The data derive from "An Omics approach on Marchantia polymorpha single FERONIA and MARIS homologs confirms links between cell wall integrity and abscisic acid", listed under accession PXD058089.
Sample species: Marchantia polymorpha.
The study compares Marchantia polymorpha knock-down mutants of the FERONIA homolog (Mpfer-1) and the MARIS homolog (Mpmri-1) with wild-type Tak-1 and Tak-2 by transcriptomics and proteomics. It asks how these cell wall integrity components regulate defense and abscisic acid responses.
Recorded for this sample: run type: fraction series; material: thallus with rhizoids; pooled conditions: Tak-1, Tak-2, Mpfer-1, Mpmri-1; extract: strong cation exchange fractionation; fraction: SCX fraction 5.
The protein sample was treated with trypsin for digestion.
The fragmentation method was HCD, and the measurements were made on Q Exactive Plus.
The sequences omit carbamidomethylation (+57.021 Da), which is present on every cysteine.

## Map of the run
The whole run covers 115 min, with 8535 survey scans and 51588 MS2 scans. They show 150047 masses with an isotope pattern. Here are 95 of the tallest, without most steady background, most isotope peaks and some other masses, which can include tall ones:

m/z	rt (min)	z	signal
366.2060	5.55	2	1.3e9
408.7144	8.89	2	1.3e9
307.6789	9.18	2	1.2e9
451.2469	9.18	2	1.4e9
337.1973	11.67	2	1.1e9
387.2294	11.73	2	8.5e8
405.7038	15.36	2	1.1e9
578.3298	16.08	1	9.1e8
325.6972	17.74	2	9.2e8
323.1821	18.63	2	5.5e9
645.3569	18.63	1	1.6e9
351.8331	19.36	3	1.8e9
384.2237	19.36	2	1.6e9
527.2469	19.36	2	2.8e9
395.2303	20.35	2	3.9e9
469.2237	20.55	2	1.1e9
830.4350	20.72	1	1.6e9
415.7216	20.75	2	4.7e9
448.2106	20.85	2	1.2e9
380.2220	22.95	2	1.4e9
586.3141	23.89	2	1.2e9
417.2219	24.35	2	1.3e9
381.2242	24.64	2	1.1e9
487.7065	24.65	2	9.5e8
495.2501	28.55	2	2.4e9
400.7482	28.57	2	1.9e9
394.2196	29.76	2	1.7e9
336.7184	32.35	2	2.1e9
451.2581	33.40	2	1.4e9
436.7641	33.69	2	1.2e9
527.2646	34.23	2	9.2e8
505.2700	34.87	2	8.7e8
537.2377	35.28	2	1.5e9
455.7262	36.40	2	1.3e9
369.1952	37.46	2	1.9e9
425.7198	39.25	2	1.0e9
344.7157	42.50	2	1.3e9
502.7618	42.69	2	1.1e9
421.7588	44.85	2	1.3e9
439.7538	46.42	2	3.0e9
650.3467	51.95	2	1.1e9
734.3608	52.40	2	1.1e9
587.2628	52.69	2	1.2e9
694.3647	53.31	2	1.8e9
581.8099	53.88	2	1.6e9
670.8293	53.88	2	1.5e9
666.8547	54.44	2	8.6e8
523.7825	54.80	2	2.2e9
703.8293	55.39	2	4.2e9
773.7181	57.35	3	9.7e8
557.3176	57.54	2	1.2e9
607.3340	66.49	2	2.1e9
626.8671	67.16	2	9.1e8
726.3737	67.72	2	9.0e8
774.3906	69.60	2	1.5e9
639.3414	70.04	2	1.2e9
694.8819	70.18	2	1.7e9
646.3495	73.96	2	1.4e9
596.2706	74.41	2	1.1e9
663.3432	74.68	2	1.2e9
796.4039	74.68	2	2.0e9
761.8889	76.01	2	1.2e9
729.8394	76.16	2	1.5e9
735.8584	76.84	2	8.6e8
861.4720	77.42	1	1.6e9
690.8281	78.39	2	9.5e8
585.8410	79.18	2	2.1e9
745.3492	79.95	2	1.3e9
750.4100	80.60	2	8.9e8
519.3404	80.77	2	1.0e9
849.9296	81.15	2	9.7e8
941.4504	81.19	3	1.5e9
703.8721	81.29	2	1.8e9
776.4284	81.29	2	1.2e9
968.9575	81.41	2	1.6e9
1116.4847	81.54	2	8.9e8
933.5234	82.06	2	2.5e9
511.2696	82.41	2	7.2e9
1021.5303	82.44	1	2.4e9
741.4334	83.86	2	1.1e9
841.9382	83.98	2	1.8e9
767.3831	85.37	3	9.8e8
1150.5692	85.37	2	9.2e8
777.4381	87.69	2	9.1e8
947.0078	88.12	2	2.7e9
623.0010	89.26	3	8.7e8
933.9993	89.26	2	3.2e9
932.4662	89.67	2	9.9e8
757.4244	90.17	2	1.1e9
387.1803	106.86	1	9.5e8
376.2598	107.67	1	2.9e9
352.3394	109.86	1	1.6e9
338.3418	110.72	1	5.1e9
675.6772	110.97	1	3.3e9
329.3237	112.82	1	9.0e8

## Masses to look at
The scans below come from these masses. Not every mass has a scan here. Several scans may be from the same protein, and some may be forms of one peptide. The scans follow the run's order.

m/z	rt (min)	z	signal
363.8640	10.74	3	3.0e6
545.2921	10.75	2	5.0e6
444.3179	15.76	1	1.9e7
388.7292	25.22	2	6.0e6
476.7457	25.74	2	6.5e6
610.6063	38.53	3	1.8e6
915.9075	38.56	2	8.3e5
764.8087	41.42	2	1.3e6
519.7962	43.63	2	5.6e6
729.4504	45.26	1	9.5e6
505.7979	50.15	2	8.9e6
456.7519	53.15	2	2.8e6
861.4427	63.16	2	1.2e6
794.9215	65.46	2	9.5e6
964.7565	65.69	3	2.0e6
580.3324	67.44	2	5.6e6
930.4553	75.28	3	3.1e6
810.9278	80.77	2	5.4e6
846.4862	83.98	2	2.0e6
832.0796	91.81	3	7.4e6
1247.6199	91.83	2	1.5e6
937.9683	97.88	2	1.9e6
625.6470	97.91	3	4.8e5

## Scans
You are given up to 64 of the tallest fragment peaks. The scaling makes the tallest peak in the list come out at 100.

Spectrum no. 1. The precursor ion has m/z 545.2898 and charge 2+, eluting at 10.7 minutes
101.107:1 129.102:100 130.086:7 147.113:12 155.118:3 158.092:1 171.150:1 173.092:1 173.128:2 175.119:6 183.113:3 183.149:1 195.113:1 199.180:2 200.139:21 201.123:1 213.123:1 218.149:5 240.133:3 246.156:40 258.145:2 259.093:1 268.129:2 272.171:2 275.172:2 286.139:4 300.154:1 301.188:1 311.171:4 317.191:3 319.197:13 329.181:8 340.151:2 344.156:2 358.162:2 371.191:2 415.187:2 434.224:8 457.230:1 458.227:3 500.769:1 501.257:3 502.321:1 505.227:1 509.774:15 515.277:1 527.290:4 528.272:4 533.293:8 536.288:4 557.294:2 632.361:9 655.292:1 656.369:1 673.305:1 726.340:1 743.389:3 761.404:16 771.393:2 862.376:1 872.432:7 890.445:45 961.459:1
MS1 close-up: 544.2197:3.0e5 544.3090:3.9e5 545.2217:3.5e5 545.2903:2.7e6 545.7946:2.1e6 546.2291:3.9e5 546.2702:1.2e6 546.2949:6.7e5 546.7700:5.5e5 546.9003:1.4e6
Top candidate: AKEEVVDTAK, probability 90%
What each peak is:
* 147.11 = y(1)
* 218.15 = y(2)
* 319.20 = y(3)
* 434.22 = y(4)
* 533.29 = y(5)
* 632.36 = y(6)
* 761.40 = y(7)
* 890.45 = y(8)
* 509.77 = y(9)++
* 200.14 = b(2)
* 329.18 = b(3)
* 458.23 = b(4)
* 557.29 = b(5)
* 771.39 = b(7)
* 872.43 = b(8)
* 129.10 = y(1)-H2O
* 130.09 = y(1)-NH3
* 201.12 = y(2)-NH3
* 515.28 = y(5)-H2O
* 258.15 = y(5)-H2O++
* 743.39 = y(7)-H2O
* 500.77 = y(9)-H2O++
* 501.26 = y(9)-NH3++
* 183.11 = b(2)-NH3
* 311.17 = b(3)-H2O
* 301.19 = a(3)
* 536.29 = precursor-H2O++
* 173.09 = internal TA
* 259.09 = internal EE
* 340.15 = internal EEV-H2O
* 358.16 = internal EEV
* 457.23 = internal EEVV
* 101.11 = immonium K

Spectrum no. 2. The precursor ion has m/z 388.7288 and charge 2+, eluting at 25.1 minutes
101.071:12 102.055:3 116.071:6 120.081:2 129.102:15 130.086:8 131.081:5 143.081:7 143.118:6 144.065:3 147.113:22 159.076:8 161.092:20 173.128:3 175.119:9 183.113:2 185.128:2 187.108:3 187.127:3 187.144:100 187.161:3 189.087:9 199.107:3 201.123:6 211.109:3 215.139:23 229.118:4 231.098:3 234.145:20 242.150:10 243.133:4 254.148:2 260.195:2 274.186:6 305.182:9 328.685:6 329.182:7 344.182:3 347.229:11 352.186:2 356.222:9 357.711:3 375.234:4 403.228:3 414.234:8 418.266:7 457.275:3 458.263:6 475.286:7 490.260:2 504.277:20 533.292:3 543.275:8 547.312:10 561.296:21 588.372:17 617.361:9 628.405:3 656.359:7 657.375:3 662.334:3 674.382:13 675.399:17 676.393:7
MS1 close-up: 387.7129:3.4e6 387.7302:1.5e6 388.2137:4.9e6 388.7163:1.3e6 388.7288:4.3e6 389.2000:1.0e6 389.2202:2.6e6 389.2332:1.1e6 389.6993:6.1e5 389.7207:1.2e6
Top candidate: TSLQISK, probability 98%
What each peak is:
* 147.11 = y(1)
* 234.15 = y(2)
* 347.23 = y(3)
* 475.29 = y(4)
* 588.37 = y(5)
* 675.40 = y(6)
* 189.09 = b(2)
* 129.10 = y(1)-H2O
* 130.09 = y(1)-NH3
* 457.28 = y(4)-H2O
* 458.26 = y(4)-NH3
* 161.09 = a(2)
* 329.18 = internal SLQ
* 101.07 = immonium Q

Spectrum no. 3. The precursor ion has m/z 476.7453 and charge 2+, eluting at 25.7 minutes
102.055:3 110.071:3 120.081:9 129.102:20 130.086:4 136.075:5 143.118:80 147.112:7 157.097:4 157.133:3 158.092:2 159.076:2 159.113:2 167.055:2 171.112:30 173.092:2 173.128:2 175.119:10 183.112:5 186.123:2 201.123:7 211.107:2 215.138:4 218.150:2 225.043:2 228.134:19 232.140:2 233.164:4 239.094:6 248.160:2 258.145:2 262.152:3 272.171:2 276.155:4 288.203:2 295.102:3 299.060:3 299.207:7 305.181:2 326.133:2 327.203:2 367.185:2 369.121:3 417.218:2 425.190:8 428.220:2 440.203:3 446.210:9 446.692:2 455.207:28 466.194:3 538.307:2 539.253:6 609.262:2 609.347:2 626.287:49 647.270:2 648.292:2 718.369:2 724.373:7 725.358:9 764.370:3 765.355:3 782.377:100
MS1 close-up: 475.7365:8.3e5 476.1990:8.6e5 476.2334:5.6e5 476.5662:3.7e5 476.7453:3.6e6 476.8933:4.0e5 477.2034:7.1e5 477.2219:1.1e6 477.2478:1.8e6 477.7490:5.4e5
Top candidate: AVGVSNYSR, probability 99%
What each peak is:
* 175.12 = y(1)
* 262.15 = y(2)
* 539.25 = y(4)
* 626.29 = y(5)
* 725.36 = y(6)
* 782.38 = y(7)
* 171.11 = b(2)
* 228.13 = b(3)
* 327.20 = b(4)
* 158.09 = y(1)-NH3
* 609.26 = y(5)-NH3
* 764.37 = y(7)-H2O
* 765.36 = y(7)-NH3
* 143.12 = a(2)
* 299.21 = a(4)
* 129.10 = internal VG-CO
* 157.10 = internal VG
* 136.08 = immonium Y

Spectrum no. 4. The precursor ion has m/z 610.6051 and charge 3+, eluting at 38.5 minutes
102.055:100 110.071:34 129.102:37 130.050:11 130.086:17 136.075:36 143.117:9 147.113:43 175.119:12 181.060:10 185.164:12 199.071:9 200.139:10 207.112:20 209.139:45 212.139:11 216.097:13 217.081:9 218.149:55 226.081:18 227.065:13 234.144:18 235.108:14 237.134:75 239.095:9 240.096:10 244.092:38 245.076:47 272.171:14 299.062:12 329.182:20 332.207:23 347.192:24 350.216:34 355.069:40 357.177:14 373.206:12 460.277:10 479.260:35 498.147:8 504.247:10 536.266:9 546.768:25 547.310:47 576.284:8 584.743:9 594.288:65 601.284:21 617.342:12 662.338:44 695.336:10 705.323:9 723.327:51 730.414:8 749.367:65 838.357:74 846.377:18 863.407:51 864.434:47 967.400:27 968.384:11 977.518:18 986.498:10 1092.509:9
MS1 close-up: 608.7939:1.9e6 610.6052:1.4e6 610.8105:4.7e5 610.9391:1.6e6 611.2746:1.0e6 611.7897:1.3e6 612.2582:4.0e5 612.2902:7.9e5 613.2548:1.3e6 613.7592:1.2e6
Top candidate: HVLEDEDENSDSLEAK, probability 99%
What each peak is:
* 147.11 = y(1)
* 218.15 = y(2)
* 347.19 = y(3)
* 460.28 = y(4)
* 547.31 = y(5)
* 662.34 = y(6)
* 749.37 = y(7)
* 863.41 = y(8)
* 237.13 = b(2)
* 350.22 = b(3)
* 479.26 = b(4)
* 594.29 = b(5)
* 723.33 = b(6)
* 838.36 = b(7)
* 967.40 = b(8)
* 584.74 = b(10)++
* 129.10 = y(1)-H2O
* 130.09 = y(1)-NH3
* 200.14 = y(2)-H2O
* 329.18 = y(3)-H2O
* 846.38 = y(8)-NH3
* 332.21 = b(3)-H2O
* 576.28 = b(5)-H2O
* 705.32 = b(6)-H2O
* 209.14 = a(2)
* 695.34 = a(6)
* 216.10 = internal EN-CO
* 217.08 = internal ED-CO
* 226.08 = internal EN-H2O
* 227.07 = internal ED-H2O
* 244.09 = internal EN
* 245.08 = internal ED
* 102.06 = immonium E
* 110.07 = immonium H

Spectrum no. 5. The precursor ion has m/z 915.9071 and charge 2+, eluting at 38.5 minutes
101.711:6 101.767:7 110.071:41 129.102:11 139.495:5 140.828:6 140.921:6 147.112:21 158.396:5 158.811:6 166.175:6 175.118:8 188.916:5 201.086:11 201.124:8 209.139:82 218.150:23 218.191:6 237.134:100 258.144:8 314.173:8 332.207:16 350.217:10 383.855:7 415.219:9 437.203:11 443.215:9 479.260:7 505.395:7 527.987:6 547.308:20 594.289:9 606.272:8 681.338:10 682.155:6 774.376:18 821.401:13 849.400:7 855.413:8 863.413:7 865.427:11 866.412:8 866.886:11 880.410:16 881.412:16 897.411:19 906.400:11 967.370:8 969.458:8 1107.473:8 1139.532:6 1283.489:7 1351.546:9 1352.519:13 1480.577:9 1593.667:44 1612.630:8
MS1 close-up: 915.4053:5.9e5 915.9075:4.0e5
Top candidate: HVLEDEDENSDSLEAK via the M+1 peak, probability 99%
What each peak is:
* 147.11 = y(1)
* 218.15 = y(2)
* 547.31 = y(5)
* 863.41 = y(8)
* 1107.47 = y(10)
* 1351.55 = y(12)
* 1480.58 = y(13)
* 1593.67 = y(14)
* 237.13 = b(2)
* 350.22 = b(3)
* 479.26 = b(4)
* 594.29 = b(5)
* 1283.49 = b(11)
* 1612.63 = b(14)
* 129.10 = y(1)-H2O
* 201.12 = y(2)-NH3
* 332.21 = b(3)-H2O
* 1352.52 = b(12)-H2O
* 209.14 = a(2)
* 906.40 = precursor-H2O++
* 201.09 = internal EA
* 110.07 = immonium H

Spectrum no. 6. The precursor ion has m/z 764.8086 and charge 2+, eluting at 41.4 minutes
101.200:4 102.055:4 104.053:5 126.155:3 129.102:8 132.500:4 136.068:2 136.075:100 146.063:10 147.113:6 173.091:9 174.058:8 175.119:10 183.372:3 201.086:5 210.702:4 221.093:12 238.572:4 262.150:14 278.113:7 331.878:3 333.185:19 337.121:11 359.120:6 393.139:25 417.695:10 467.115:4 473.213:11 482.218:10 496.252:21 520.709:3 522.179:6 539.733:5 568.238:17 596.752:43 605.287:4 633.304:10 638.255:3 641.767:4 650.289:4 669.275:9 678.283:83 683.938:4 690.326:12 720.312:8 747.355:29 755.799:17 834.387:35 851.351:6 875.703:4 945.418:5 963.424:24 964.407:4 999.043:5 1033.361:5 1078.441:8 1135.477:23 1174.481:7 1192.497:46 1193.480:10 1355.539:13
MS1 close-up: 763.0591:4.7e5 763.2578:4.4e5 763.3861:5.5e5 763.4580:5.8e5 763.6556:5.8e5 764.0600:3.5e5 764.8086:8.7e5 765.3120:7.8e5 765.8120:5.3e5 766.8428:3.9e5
Top candidate: [+42.0106]-MYGGDESGGHYASR, probability 99%
What each peak is:
* 175.12 = y(1)
* 262.15 = y(2)
* 333.19 = y(3)
* 496.25 = y(4)
* 633.30 = y(5)
* 690.33 = y(6)
* 747.36 = y(7)
* 834.39 = y(8)
* 417.70 = y(8)++
* 963.42 = y(9)
* 482.22 = y(9)++
* 1078.44 = y(10)
* 539.73 = y(10)++
* 1135.48 = y(11)
* 568.24 = y(11)++
* 1192.50 = y(12)
* 596.75 = y(12)++
* 1355.54 = y(13)
* 678.28 = y(13)++
* 174.06 = b(1)
* 337.12 = b(2)
* 1033.36 = b(10)
* 945.42 = y(9)-H2O
* 473.21 = y(9)-H2O++
* 1174.48 = y(12)-H2O
* 669.28 = y(13)-H2O++
* 146.06 = a(1)
* 755.80 = precursor-H2O++
* 221.09 = internal YG
* 278.11 = internal YGG
* 359.12 = internal GGDE
* 393.14 = internal YGGD
* 102.06 = immonium E
* 104.05 = immonium M
* 136.08 = immonium Y

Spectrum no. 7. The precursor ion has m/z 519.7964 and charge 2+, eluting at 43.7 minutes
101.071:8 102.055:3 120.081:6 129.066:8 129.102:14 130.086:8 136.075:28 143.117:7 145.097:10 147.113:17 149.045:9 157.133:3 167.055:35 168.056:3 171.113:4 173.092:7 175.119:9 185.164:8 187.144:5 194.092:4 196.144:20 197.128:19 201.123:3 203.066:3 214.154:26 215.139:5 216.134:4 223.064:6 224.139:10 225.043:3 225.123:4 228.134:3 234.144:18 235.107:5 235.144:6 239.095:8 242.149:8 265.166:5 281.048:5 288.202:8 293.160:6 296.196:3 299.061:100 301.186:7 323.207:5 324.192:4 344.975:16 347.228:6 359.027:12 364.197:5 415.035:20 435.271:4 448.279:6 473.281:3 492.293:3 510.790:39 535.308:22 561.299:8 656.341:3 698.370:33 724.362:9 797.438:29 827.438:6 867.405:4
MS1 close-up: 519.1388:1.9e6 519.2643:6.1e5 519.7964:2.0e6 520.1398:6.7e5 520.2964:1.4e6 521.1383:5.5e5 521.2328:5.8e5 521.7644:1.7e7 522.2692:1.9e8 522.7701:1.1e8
Top candidate: QIVYSTLSK, probability 99%
What each peak is:
* 147.11 = y(1)
* 234.14 = y(2)
* 347.23 = y(3)
* 448.28 = y(4)
* 535.31 = y(5)
* 698.37 = y(6)
* 797.44 = y(7)
* 242.15 = b(2)
* 129.10 = y(1)-H2O
* 130.09 = y(1)-NH3
* 216.13 = y(2)-H2O
* 224.14 = b(2)-H2O
* 225.12 = b(2)-NH3
* 323.21 = b(3)-H2O
* 324.19 = b(3)-NH3
* 101.07 = a(1)
* 214.15 = a(2)
* 510.79 = precursor-H2O++
* 136.08 = immonium Y

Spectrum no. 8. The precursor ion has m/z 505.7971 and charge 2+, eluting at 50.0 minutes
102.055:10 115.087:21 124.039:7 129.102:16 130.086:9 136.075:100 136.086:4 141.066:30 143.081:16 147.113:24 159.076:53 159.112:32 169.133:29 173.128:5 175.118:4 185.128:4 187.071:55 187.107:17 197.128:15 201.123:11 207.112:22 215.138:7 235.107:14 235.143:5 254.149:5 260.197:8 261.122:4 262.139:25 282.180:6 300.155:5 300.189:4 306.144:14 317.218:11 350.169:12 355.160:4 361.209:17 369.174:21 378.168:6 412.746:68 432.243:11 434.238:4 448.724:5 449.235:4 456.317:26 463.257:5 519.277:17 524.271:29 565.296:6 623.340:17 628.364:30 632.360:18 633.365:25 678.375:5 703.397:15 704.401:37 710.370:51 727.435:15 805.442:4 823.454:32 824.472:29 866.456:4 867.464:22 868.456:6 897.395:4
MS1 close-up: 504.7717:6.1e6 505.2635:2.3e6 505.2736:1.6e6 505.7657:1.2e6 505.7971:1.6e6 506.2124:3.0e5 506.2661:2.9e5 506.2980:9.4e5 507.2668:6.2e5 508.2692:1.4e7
Top candidate: SVPVGDPVIK, probability 95%
What each peak is:
* 147.11 = y(1)
* 260.20 = y(2)
* 456.32 = y(4)
* 628.36 = y(6)
* 727.44 = y(7)
* 412.75 = y(8)++
* 187.11 = b(2)
* 129.10 = y(1)-H2O
* 130.09 = y(1)-NH3
* 159.11 = a(2)
* 254.15 = internal PVG
* 369.17 = internal PVGD
* 565.30 = internal PVGDPV

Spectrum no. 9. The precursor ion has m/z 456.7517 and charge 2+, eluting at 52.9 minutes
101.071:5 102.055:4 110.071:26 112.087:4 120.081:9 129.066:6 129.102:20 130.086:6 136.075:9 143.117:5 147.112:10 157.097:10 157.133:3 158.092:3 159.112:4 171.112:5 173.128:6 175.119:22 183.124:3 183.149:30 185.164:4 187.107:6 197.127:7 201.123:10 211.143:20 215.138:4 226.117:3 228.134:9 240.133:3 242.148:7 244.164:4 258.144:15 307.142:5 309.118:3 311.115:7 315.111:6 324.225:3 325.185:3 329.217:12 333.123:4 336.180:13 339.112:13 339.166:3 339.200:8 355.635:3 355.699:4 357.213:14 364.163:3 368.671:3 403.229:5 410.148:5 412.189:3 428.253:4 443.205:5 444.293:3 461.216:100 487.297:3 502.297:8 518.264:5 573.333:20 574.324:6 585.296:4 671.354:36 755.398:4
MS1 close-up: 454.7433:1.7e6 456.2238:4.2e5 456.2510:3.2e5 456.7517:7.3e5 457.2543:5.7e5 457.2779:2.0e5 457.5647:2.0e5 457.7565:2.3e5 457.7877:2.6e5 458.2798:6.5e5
Top candidate: GALPIPGCK, probability 99%
What each peak is:
* 147.11 = y(1)
* 307.14 = y(2)
* 364.16 = y(3)
* 461.22 = y(4)
* 671.35 = y(6)
* 336.18 = y(6)++
* 129.07 = b(2)
* 242.15 = b(3)
* 339.20 = b(4)
* 129.10 = y(1)-H2O
* 130.09 = y(1)-NH3
* 443.21 = y(4)-H2O
* 101.07 = a(2)
* 315.11 = internal PGC
* 324.23 = internal LPI

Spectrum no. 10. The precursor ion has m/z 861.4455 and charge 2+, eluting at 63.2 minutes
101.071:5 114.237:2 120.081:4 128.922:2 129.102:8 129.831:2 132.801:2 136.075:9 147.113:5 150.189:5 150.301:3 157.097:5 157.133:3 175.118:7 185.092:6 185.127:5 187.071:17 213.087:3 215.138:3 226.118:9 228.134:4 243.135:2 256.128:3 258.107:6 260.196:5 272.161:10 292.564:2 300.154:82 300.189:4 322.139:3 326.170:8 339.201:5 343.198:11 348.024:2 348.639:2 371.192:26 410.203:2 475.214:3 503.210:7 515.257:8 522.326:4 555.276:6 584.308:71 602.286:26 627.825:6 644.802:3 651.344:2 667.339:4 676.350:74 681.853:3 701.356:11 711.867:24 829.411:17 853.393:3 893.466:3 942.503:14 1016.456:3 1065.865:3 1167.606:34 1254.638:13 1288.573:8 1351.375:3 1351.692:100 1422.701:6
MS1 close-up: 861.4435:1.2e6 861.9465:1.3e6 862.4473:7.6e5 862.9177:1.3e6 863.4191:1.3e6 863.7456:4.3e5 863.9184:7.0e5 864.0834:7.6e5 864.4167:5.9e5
Top candidate: GELAPSPQLQVSGGPER, probability 99%
What each peak is:
* 175.12 = y(1)
* 515.26 = y(5)
* 602.29 = y(6)
* 701.36 = y(7)
* 829.41 = y(8)
* 942.50 = y(9)
* 1167.61 = y(11)
* 584.31 = y(11)++
* 1254.64 = y(12)
* 627.83 = y(12)++
* 1351.69 = y(13)
* 676.35 = y(13)++
* 711.87 = y(14)++
* 187.07 = b(2)
* 300.15 = b(3)
* 371.19 = b(4)
* 555.28 = b(6)
* 893.47 = b(9)
* 667.34 = y(13)-H2O++
* 272.16 = a(3)
* 343.20 = a(4)
* 157.10 = internal PS-CO
* 157.13 = internal LA-CO
* 185.09 = internal PS
* 185.13 = internal LA
* 215.14 = internal EL-CO
* 226.12 = internal PQ
* 228.13 = internal QV
* 243.14 = internal EL
* 256.13 = internal APS
* 339.20 = internal PQL
* 410.20 = internal PSPQ
* 651.34 = internal PSPQLQ
* 101.07 = immonium Q

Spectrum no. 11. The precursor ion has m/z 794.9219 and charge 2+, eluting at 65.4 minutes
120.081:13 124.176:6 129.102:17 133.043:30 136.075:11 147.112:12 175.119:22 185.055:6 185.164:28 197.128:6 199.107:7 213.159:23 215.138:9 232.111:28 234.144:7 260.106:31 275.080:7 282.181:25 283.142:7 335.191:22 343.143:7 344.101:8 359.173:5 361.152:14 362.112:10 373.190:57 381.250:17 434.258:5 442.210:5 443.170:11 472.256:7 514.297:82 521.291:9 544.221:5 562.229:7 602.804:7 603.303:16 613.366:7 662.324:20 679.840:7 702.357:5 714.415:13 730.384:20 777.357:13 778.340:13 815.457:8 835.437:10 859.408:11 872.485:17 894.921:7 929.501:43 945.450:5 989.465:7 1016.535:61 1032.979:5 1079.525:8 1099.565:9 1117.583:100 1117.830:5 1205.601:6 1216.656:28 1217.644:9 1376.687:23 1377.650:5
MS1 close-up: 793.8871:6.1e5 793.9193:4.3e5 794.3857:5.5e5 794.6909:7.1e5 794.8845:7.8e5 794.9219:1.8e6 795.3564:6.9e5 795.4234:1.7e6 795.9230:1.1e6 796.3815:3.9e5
Top candidate: IVCVTSGGTTVPLER, probability 99%
What each peak is:
* 175.12 = y(1)
* 514.30 = y(4)
* 613.37 = y(5)
* 714.42 = y(6)
* 815.46 = y(7)
* 872.49 = y(8)
* 929.50 = y(9)
* 1016.54 = y(10)
* 1117.58 = y(11)
* 1216.66 = y(12)
* 1376.69 = y(13)
* 213.16 = b(2)
* 373.19 = b(3)
* 472.26 = b(4)
* 1099.57 = y(11)-H2O
* 679.84 = y(13)-H2O++
* 185.16 = a(2)
* 197.13 = internal VP
* 232.11 = internal VC-CO
* 260.11 = internal VC
* 343.14 = internal CVT-H2O
* 359.17 = internal VCV
* 361.15 = internal CVT
* 133.04 = immonium C(cam)

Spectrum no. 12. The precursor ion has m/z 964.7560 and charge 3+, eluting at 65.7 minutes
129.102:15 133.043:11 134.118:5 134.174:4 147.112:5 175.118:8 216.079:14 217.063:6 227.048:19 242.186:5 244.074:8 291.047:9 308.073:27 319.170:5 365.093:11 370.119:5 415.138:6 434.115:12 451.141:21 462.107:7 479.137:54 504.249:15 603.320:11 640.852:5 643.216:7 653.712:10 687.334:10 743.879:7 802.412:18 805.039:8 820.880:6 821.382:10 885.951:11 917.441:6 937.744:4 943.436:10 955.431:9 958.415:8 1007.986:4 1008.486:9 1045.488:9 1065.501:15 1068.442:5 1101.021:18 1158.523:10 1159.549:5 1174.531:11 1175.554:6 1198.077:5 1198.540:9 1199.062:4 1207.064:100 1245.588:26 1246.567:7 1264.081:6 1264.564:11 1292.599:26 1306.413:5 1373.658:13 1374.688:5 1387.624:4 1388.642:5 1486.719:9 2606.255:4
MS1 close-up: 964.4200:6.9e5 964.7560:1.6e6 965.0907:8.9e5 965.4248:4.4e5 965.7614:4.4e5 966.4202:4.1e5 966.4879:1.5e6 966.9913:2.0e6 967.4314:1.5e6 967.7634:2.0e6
Top candidate: not identified

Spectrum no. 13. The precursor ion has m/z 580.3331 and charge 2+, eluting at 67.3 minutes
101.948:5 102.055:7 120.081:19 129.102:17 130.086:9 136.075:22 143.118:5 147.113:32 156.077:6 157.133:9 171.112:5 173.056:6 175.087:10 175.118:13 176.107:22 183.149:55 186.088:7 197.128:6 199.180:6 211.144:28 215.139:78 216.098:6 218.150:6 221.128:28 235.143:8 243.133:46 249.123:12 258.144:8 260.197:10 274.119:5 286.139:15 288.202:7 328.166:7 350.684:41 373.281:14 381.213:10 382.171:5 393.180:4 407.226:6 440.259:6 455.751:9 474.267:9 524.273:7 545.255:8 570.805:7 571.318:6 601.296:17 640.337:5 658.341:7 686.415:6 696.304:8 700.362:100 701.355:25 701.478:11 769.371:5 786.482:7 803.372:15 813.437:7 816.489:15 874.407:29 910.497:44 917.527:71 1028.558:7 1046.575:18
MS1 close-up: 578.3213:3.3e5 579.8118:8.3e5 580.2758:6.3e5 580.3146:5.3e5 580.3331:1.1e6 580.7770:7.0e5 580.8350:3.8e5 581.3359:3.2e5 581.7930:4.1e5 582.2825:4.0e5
Top candidate: LETDTNILLK, probability 95%
What each peak is:
* 147.11 = y(1)
* 260.20 = y(2)
* 373.28 = y(3)
* 816.49 = y(7)
* 917.53 = y(8)
* 1046.58 = y(9)
* 243.13 = b(2)
* 129.10 = y(1)-H2O
* 130.09 = y(1)-NH3
* 1028.56 = y(9)-H2O
* 769.37 = b(7)-H2O
* 215.14 = a(2)
* 102.06 = immonium E

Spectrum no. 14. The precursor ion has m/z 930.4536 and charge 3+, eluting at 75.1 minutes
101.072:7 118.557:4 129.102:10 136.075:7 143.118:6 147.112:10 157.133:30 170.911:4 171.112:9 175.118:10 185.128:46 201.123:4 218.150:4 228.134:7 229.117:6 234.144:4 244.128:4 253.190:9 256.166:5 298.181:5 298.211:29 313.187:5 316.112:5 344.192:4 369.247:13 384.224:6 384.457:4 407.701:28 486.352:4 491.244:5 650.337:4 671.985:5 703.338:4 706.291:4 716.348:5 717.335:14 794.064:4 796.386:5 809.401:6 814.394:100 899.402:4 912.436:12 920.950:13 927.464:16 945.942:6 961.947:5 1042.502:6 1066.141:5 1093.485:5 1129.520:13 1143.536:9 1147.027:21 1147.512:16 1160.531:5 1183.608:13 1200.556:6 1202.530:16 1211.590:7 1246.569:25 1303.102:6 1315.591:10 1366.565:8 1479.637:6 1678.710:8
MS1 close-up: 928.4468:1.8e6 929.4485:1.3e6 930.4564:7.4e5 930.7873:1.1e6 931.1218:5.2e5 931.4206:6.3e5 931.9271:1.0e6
Top candidate: ALIAQGEESPHEVLDASDLPPEEQSK, probability 99%
What each peak is:
* 147.11 = y(1)
* 234.14 = y(2)
* 491.24 = y(4)
* 717.34 = y(6)
* 814.39 = y(7)
* 407.70 = y(7)++
* 927.46 = y(8)
* 1042.50 = y(9)
* 1129.52 = y(10)
* 1200.56 = y(11)
* 1315.59 = y(12)
* 945.94 = y(17)++
* 1147.03 = y(21)++
* 1246.57 = y(23)++
* 1303.10 = y(24)++
* 185.13 = b(2)
* 298.21 = b(3)
* 369.25 = b(4)
* 129.10 = y(1)-H2O
* 344.19 = y(3)-H2O
* 796.39 = y(7)-H2O
* 1202.53 = y(22)-NH3++
* 157.13 = a(2)
* 201.12 = internal EV-CO
* 229.12 = internal EV
* 313.19 = internal IAQ
* 316.11 = internal GEE
* 101.07 = immonium Q

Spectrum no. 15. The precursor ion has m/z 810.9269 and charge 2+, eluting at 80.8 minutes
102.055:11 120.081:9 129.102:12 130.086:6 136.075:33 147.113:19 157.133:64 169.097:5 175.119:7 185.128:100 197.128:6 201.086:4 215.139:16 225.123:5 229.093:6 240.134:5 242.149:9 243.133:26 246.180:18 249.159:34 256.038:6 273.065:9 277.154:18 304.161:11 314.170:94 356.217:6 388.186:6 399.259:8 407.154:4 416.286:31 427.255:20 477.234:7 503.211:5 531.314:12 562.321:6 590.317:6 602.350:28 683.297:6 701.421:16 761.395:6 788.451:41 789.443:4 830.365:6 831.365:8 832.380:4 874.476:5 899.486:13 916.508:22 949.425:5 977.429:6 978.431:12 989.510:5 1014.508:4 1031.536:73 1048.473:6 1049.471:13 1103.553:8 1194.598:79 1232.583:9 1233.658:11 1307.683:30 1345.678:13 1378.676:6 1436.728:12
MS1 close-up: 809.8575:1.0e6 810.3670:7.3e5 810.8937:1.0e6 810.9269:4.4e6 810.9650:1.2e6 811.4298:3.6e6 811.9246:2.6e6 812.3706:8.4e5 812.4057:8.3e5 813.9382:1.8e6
Top candidate: ALELYDQSVADGIVK, probability 99%
What each peak is:
* 147.11 = y(1)
* 246.18 = y(2)
* 416.29 = y(4)
* 531.31 = y(5)
* 602.35 = y(6)
* 701.42 = y(7)
* 788.45 = y(8)
* 916.51 = y(9)
* 1031.54 = y(10)
* 1194.60 = y(11)
* 1307.68 = y(12)
* 1436.73 = y(13)
* 185.13 = b(2)
* 314.17 = b(3)
* 427.26 = b(4)
* 590.32 = b(5)
* 129.10 = y(1)-H2O
* 130.09 = y(1)-NH3
* 399.26 = y(4)-NH3
* 899.49 = y(9)-NH3
* 1014.51 = y(10)-NH3
* 157.13 = a(2)
* 562.32 = a(5)
* 215.14 = internal LE-CO
* 225.12 = internal LE-H2O
* 243.13 = internal LE
* 249.16 = internal LY-CO
* 277.15 = internal LY
* 356.22 = internal LEL
* 407.15 = internal YDQ
* 102.06 = immonium E
* 136.08 = immonium Y

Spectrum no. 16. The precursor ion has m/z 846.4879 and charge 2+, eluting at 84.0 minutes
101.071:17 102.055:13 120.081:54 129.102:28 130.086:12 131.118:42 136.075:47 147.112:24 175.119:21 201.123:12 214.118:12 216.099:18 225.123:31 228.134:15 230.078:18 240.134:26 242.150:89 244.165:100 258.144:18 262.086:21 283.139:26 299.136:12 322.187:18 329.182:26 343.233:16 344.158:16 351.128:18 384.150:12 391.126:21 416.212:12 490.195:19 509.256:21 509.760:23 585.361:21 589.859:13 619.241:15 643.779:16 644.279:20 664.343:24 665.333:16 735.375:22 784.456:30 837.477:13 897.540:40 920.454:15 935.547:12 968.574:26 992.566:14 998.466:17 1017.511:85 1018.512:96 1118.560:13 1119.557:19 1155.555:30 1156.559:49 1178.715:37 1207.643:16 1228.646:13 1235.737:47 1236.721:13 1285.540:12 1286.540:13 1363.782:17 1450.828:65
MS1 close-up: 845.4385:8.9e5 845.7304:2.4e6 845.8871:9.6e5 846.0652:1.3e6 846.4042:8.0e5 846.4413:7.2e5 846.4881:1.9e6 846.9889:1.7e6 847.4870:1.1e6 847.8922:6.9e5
Top candidate: IQSGAGPLAIELAQVPK, probability 99%
What each peak is:
* 147.11 = y(1)
* 244.17 = y(2)
* 343.23 = y(3)
* 784.46 = y(7)
* 897.54 = y(8)
* 968.57 = y(9)
* 1178.72 = y(11)
* 589.86 = y(11)++
* 1235.74 = y(12)
* 1363.78 = y(14)
* 1450.83 = y(15)
* 242.15 = b(2)
* 329.18 = b(3)
* 129.10 = y(1)-H2O
* 130.09 = y(1)-NH3
* 225.12 = b(2)-NH3
* 837.48 = precursor-H2O++
* 216.10 = internal SGA
* 283.14 = internal GAGP
* 344.16 = internal QSGA
* 101.07 = immonium Q
* 102.06 = immonium E

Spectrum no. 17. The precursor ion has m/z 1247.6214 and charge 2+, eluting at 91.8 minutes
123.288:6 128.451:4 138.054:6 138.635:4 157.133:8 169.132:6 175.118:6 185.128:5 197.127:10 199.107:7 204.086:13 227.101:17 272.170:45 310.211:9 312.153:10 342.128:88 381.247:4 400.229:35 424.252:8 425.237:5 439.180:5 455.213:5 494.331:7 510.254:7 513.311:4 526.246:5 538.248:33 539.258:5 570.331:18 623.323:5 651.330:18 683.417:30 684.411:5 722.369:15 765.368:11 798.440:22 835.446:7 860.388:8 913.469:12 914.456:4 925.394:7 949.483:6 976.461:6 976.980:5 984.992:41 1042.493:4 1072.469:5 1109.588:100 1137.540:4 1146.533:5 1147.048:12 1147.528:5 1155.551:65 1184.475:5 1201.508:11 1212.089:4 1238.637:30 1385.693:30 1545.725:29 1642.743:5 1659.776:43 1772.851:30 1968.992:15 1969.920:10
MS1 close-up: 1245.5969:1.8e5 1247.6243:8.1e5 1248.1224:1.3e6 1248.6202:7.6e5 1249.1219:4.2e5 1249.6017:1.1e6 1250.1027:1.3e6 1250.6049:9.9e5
Top candidate: ALPEDPVLNCFEPVDDLGIQPR, probability 99%
What each peak is:
* 175.12 = y(1)
* 272.17 = y(2)
* 400.23 = y(3)
* 513.31 = y(4)
* 570.33 = y(5)
* 683.42 = y(6)
* 798.44 = y(7)
* 913.47 = y(8)
* 1109.59 = y(10)
* 1238.64 = y(11)
* 1385.69 = y(12)
* 1545.73 = y(13)
* 1659.78 = y(14)
* 1772.85 = y(15)
* 1968.99 = y(17)
* 984.99 = y(17)++
* 1042.49 = y(18)++
* 1155.55 = y(20)++
* 1212.09 = y(21)++
* 185.13 = b(2)
* 526.25 = b(5)
* 722.37 = b(7)
* 835.45 = b(8)
* 949.48 = b(9)
* 1642.74 = y(14)-NH3
* 1146.53 = y(20)-H2O++
* 1147.05 = y(20)-NH3++
* 157.13 = a(2)
* 169.13 = internal PV-CO
* 197.13 = internal PV
* 199.11 = internal PE-CO
* 227.10 = internal PE
* 310.21 = internal PVL
* 312.15 = internal DPV
* 342.13 = internal PED
* 424.25 = internal PVLN
* 425.24 = internal DPVL
* 439.18 = internal PEDP
* 455.21 = internal LPED
* 538.25 = internal PEDPV
* 651.33 = internal PEDPVL

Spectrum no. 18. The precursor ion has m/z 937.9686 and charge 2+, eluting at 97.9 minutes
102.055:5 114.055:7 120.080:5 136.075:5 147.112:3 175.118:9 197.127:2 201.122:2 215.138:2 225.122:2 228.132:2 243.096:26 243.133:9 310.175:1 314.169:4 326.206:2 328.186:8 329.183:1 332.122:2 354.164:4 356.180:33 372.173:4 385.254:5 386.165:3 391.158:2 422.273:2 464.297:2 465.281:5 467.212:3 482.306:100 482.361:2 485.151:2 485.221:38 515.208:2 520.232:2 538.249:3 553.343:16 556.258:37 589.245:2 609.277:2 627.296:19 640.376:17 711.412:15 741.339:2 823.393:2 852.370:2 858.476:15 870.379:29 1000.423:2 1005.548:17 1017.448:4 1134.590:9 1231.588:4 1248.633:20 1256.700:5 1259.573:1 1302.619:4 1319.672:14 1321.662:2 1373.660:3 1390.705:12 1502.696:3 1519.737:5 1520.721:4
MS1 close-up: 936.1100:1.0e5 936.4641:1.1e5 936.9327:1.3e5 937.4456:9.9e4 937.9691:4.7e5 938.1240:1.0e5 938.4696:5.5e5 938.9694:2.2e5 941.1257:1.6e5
Top candidate: [+42.0106]-AELEAANEFFASAPPLR, probability 99%
What each peak is:
* 175.12 = y(1)
* 385.25 = y(3)
* 482.31 = y(4)
* 553.34 = y(5)
* 640.38 = y(6)
* 711.41 = y(7)
* 858.48 = y(8)
* 1005.55 = y(9)
* 1134.59 = y(10)
* 1248.63 = y(11)
* 1319.67 = y(12)
* 1390.71 = y(13)
* 1519.74 = y(14)
* 114.06 = b(1)
* 243.10 = b(2)
* 356.18 = b(3)
* 485.22 = b(4)
* 556.26 = b(5)
* 627.30 = b(6)
* 741.34 = b(7)
* 870.38 = b(8)
* 1017.45 = b(9)
* 464.30 = y(4)-H2O
* 465.28 = y(4)-NH3
* 467.21 = b(4)-H2O
* 538.25 = b(5)-H2O
* 852.37 = b(8)-H2O
* 1000.42 = b(9)-NH3
* 328.19 = a(3)
* 215.14 = internal EL-CO
* 225.12 = internal EL-H2O
* 243.13 = internal EL
* 314.17 = internal LEA
* 354.16 = internal ELE-H2O
* 372.17 = internal ELE
* 386.17 = internal EAAN
* 391.16 = internal NEF
* 102.06 = immonium E
* 120.08 = immonium F

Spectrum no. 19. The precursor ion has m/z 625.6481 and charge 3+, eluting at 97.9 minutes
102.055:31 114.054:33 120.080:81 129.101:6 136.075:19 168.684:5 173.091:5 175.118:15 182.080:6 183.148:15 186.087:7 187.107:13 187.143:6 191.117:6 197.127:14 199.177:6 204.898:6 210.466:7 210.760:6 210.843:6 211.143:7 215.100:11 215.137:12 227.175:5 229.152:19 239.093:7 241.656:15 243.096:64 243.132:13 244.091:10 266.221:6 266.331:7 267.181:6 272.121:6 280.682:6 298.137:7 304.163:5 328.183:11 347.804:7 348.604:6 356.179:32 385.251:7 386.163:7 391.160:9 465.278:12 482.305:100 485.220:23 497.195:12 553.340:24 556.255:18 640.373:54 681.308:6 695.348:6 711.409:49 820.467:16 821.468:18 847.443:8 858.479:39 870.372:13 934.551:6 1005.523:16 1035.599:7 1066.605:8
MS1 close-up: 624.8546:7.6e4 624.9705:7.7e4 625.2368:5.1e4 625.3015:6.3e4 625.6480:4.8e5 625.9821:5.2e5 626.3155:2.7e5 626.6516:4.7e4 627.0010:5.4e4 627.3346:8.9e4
Same neutral mass as scan 18, at another charge and at about the same time. Shared peaks include scan 18's b(8), y(1), y(3), y(4), y(5), y(6), y(7) and y(8).
Top candidate: [+42.0106]-AELEAANEFFASAPPLR, probability 99%
What each peak is:
* 175.12 = y(1)
* 385.25 = y(3)
* 482.31 = y(4)
* 241.66 = y(4)++
* 553.34 = y(5)
* 640.37 = y(6)
* 711.41 = y(7)
* 858.48 = y(8)
* 114.05 = b(1)
* 243.10 = b(2)
* 356.18 = b(3)
* 485.22 = b(4)
* 556.26 = b(5)
* 870.37 = b(8)
* 465.28 = y(4)-NH3
* 215.10 = a(2)
* 328.18 = a(3)
* 183.15 = internal PL-CO
* 186.09 = internal AN
* 211.14 = internal PL
* 215.14 = internal EL-CO
* 243.13 = internal EL
* 244.09 = internal NE
* 272.12 = internal EAA
* 386.16 = internal EAAN
* 391.16 = internal NEF
* 102.06 = immonium E
* 120.08 = immonium F

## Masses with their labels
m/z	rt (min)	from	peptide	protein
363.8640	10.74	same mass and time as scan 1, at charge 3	AKEEVVDTAK	Uncharacterized protein (A0A176WMN7)
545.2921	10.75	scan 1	AKEEVVDTAK	Uncharacterized protein (A0A176WMN7)
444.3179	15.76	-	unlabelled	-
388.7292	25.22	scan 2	TSLQISK	NADP-dependent oxidoreductase domain-containing protein (A0A176VMD5)
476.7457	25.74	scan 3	AVGVSNYSR	NADP-dependent oxidoreductase domain-containing protein (A0A176VMD5)
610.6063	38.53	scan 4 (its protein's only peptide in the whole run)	HVLEDEDENSDSLEAK	Transmembrane protein (A0A176VN80) (rests on one peptide)
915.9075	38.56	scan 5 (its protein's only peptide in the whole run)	HVLEDEDENSDSLEAK via the M+1 peak	Transmembrane protein (A0A176VN80) (rests on one peptide)
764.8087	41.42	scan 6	[+42.0106]-MYGGDESGGHYASR	RanBP2-type domain-containing protein (A0A2R6WGA7)
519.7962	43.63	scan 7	QIVYSTLSK	Uncharacterized protein (A0A176WMN7)
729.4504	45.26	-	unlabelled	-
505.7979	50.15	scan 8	SVPVGDPVIK	Cysteine proteinase inhibitor (A0A176VSA5)
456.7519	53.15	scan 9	GALPIPGCK	NADP-dependent oxidoreductase domain-containing protein (A0A176VMD5)
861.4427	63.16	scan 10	GELAPSPQLQVSGGPER	RanBP2-type domain-containing protein (A0A2R6WGA7)
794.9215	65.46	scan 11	IVCVTSGGTTVPLER	DNA/pantothenate metabolism flavoprotein C-terminal domain-containing protein (A0A176W272)
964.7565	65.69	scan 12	unlabelled	-
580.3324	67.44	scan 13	LETDTNILLK	DNA/pantothenate metabolism flavoprotein C-terminal domain-containing protein (A0A176W272)
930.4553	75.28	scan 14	ALIAQGEESPHEVLDASDLPPEEQSK	Uncharacterized protein (A0A176WMN7)
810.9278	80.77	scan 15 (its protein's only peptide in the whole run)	ALELYDQSVADGIVK	ribonuclease P (A0AAF6B6W4) (rests on one peptide)
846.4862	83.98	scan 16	IQSGAGPLAIELAQVPK	DNA/pantothenate metabolism flavoprotein C-terminal domain-containing protein (A0A176W272)
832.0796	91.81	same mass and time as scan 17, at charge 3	ALPEDPVLNCFEPVDDLGIQPR	DNA/pantothenate metabolism flavoprotein C-terminal domain-containing protein (A0A176W272)
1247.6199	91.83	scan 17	ALPEDPVLNCFEPVDDLGIQPR	DNA/pantothenate metabolism flavoprotein C-terminal domain-containing protein (A0A176W272)
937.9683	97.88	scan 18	[+42.0106]-AELEAANEFFASAPPLR	DNA/pantothenate metabolism flavoprotein C-terminal domain-containing protein (A0A176W272)
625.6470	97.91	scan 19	[+42.0106]-AELEAANEFFASAPPLR	DNA/pantothenate metabolism flavoprotein C-terminal domain-containing protein (A0A176W272)

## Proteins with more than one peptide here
- Scans 1, 7 and 14: 3 peptides of Uncharacterized protein (AXG93_4875s1380, A0A176WMN7). These scans cover residues 104-113, 356-364 and 421-446 of its 448 residues.
- Scans 2, 3 and 9: 3 peptides of NADP-dependent oxidoreductase domain-containing protein (AXG93_3661s1300, A0A176VMD5). These scans cover residues 69-75, 230-238 and 342-350 of its 383 residues.
- Scans 6 and 10: 2 peptides of RanBP2-type domain-containing protein (MARPO_0094s0058, A0A2R6WGA7). These scans cover residues 1-14 and 95-111 of its 410 residues.
- Scans 11, 13, 16, 17, 18 and 19: 5 peptides of DNA/pantothenate metabolism flavoprotein C-terminal domain-containing protein (AXG93_4666s1290, A0A176W272). These scans cover residues 109-125, 159-173, 243-264, 339-355 and 375-384 of its 488 residues.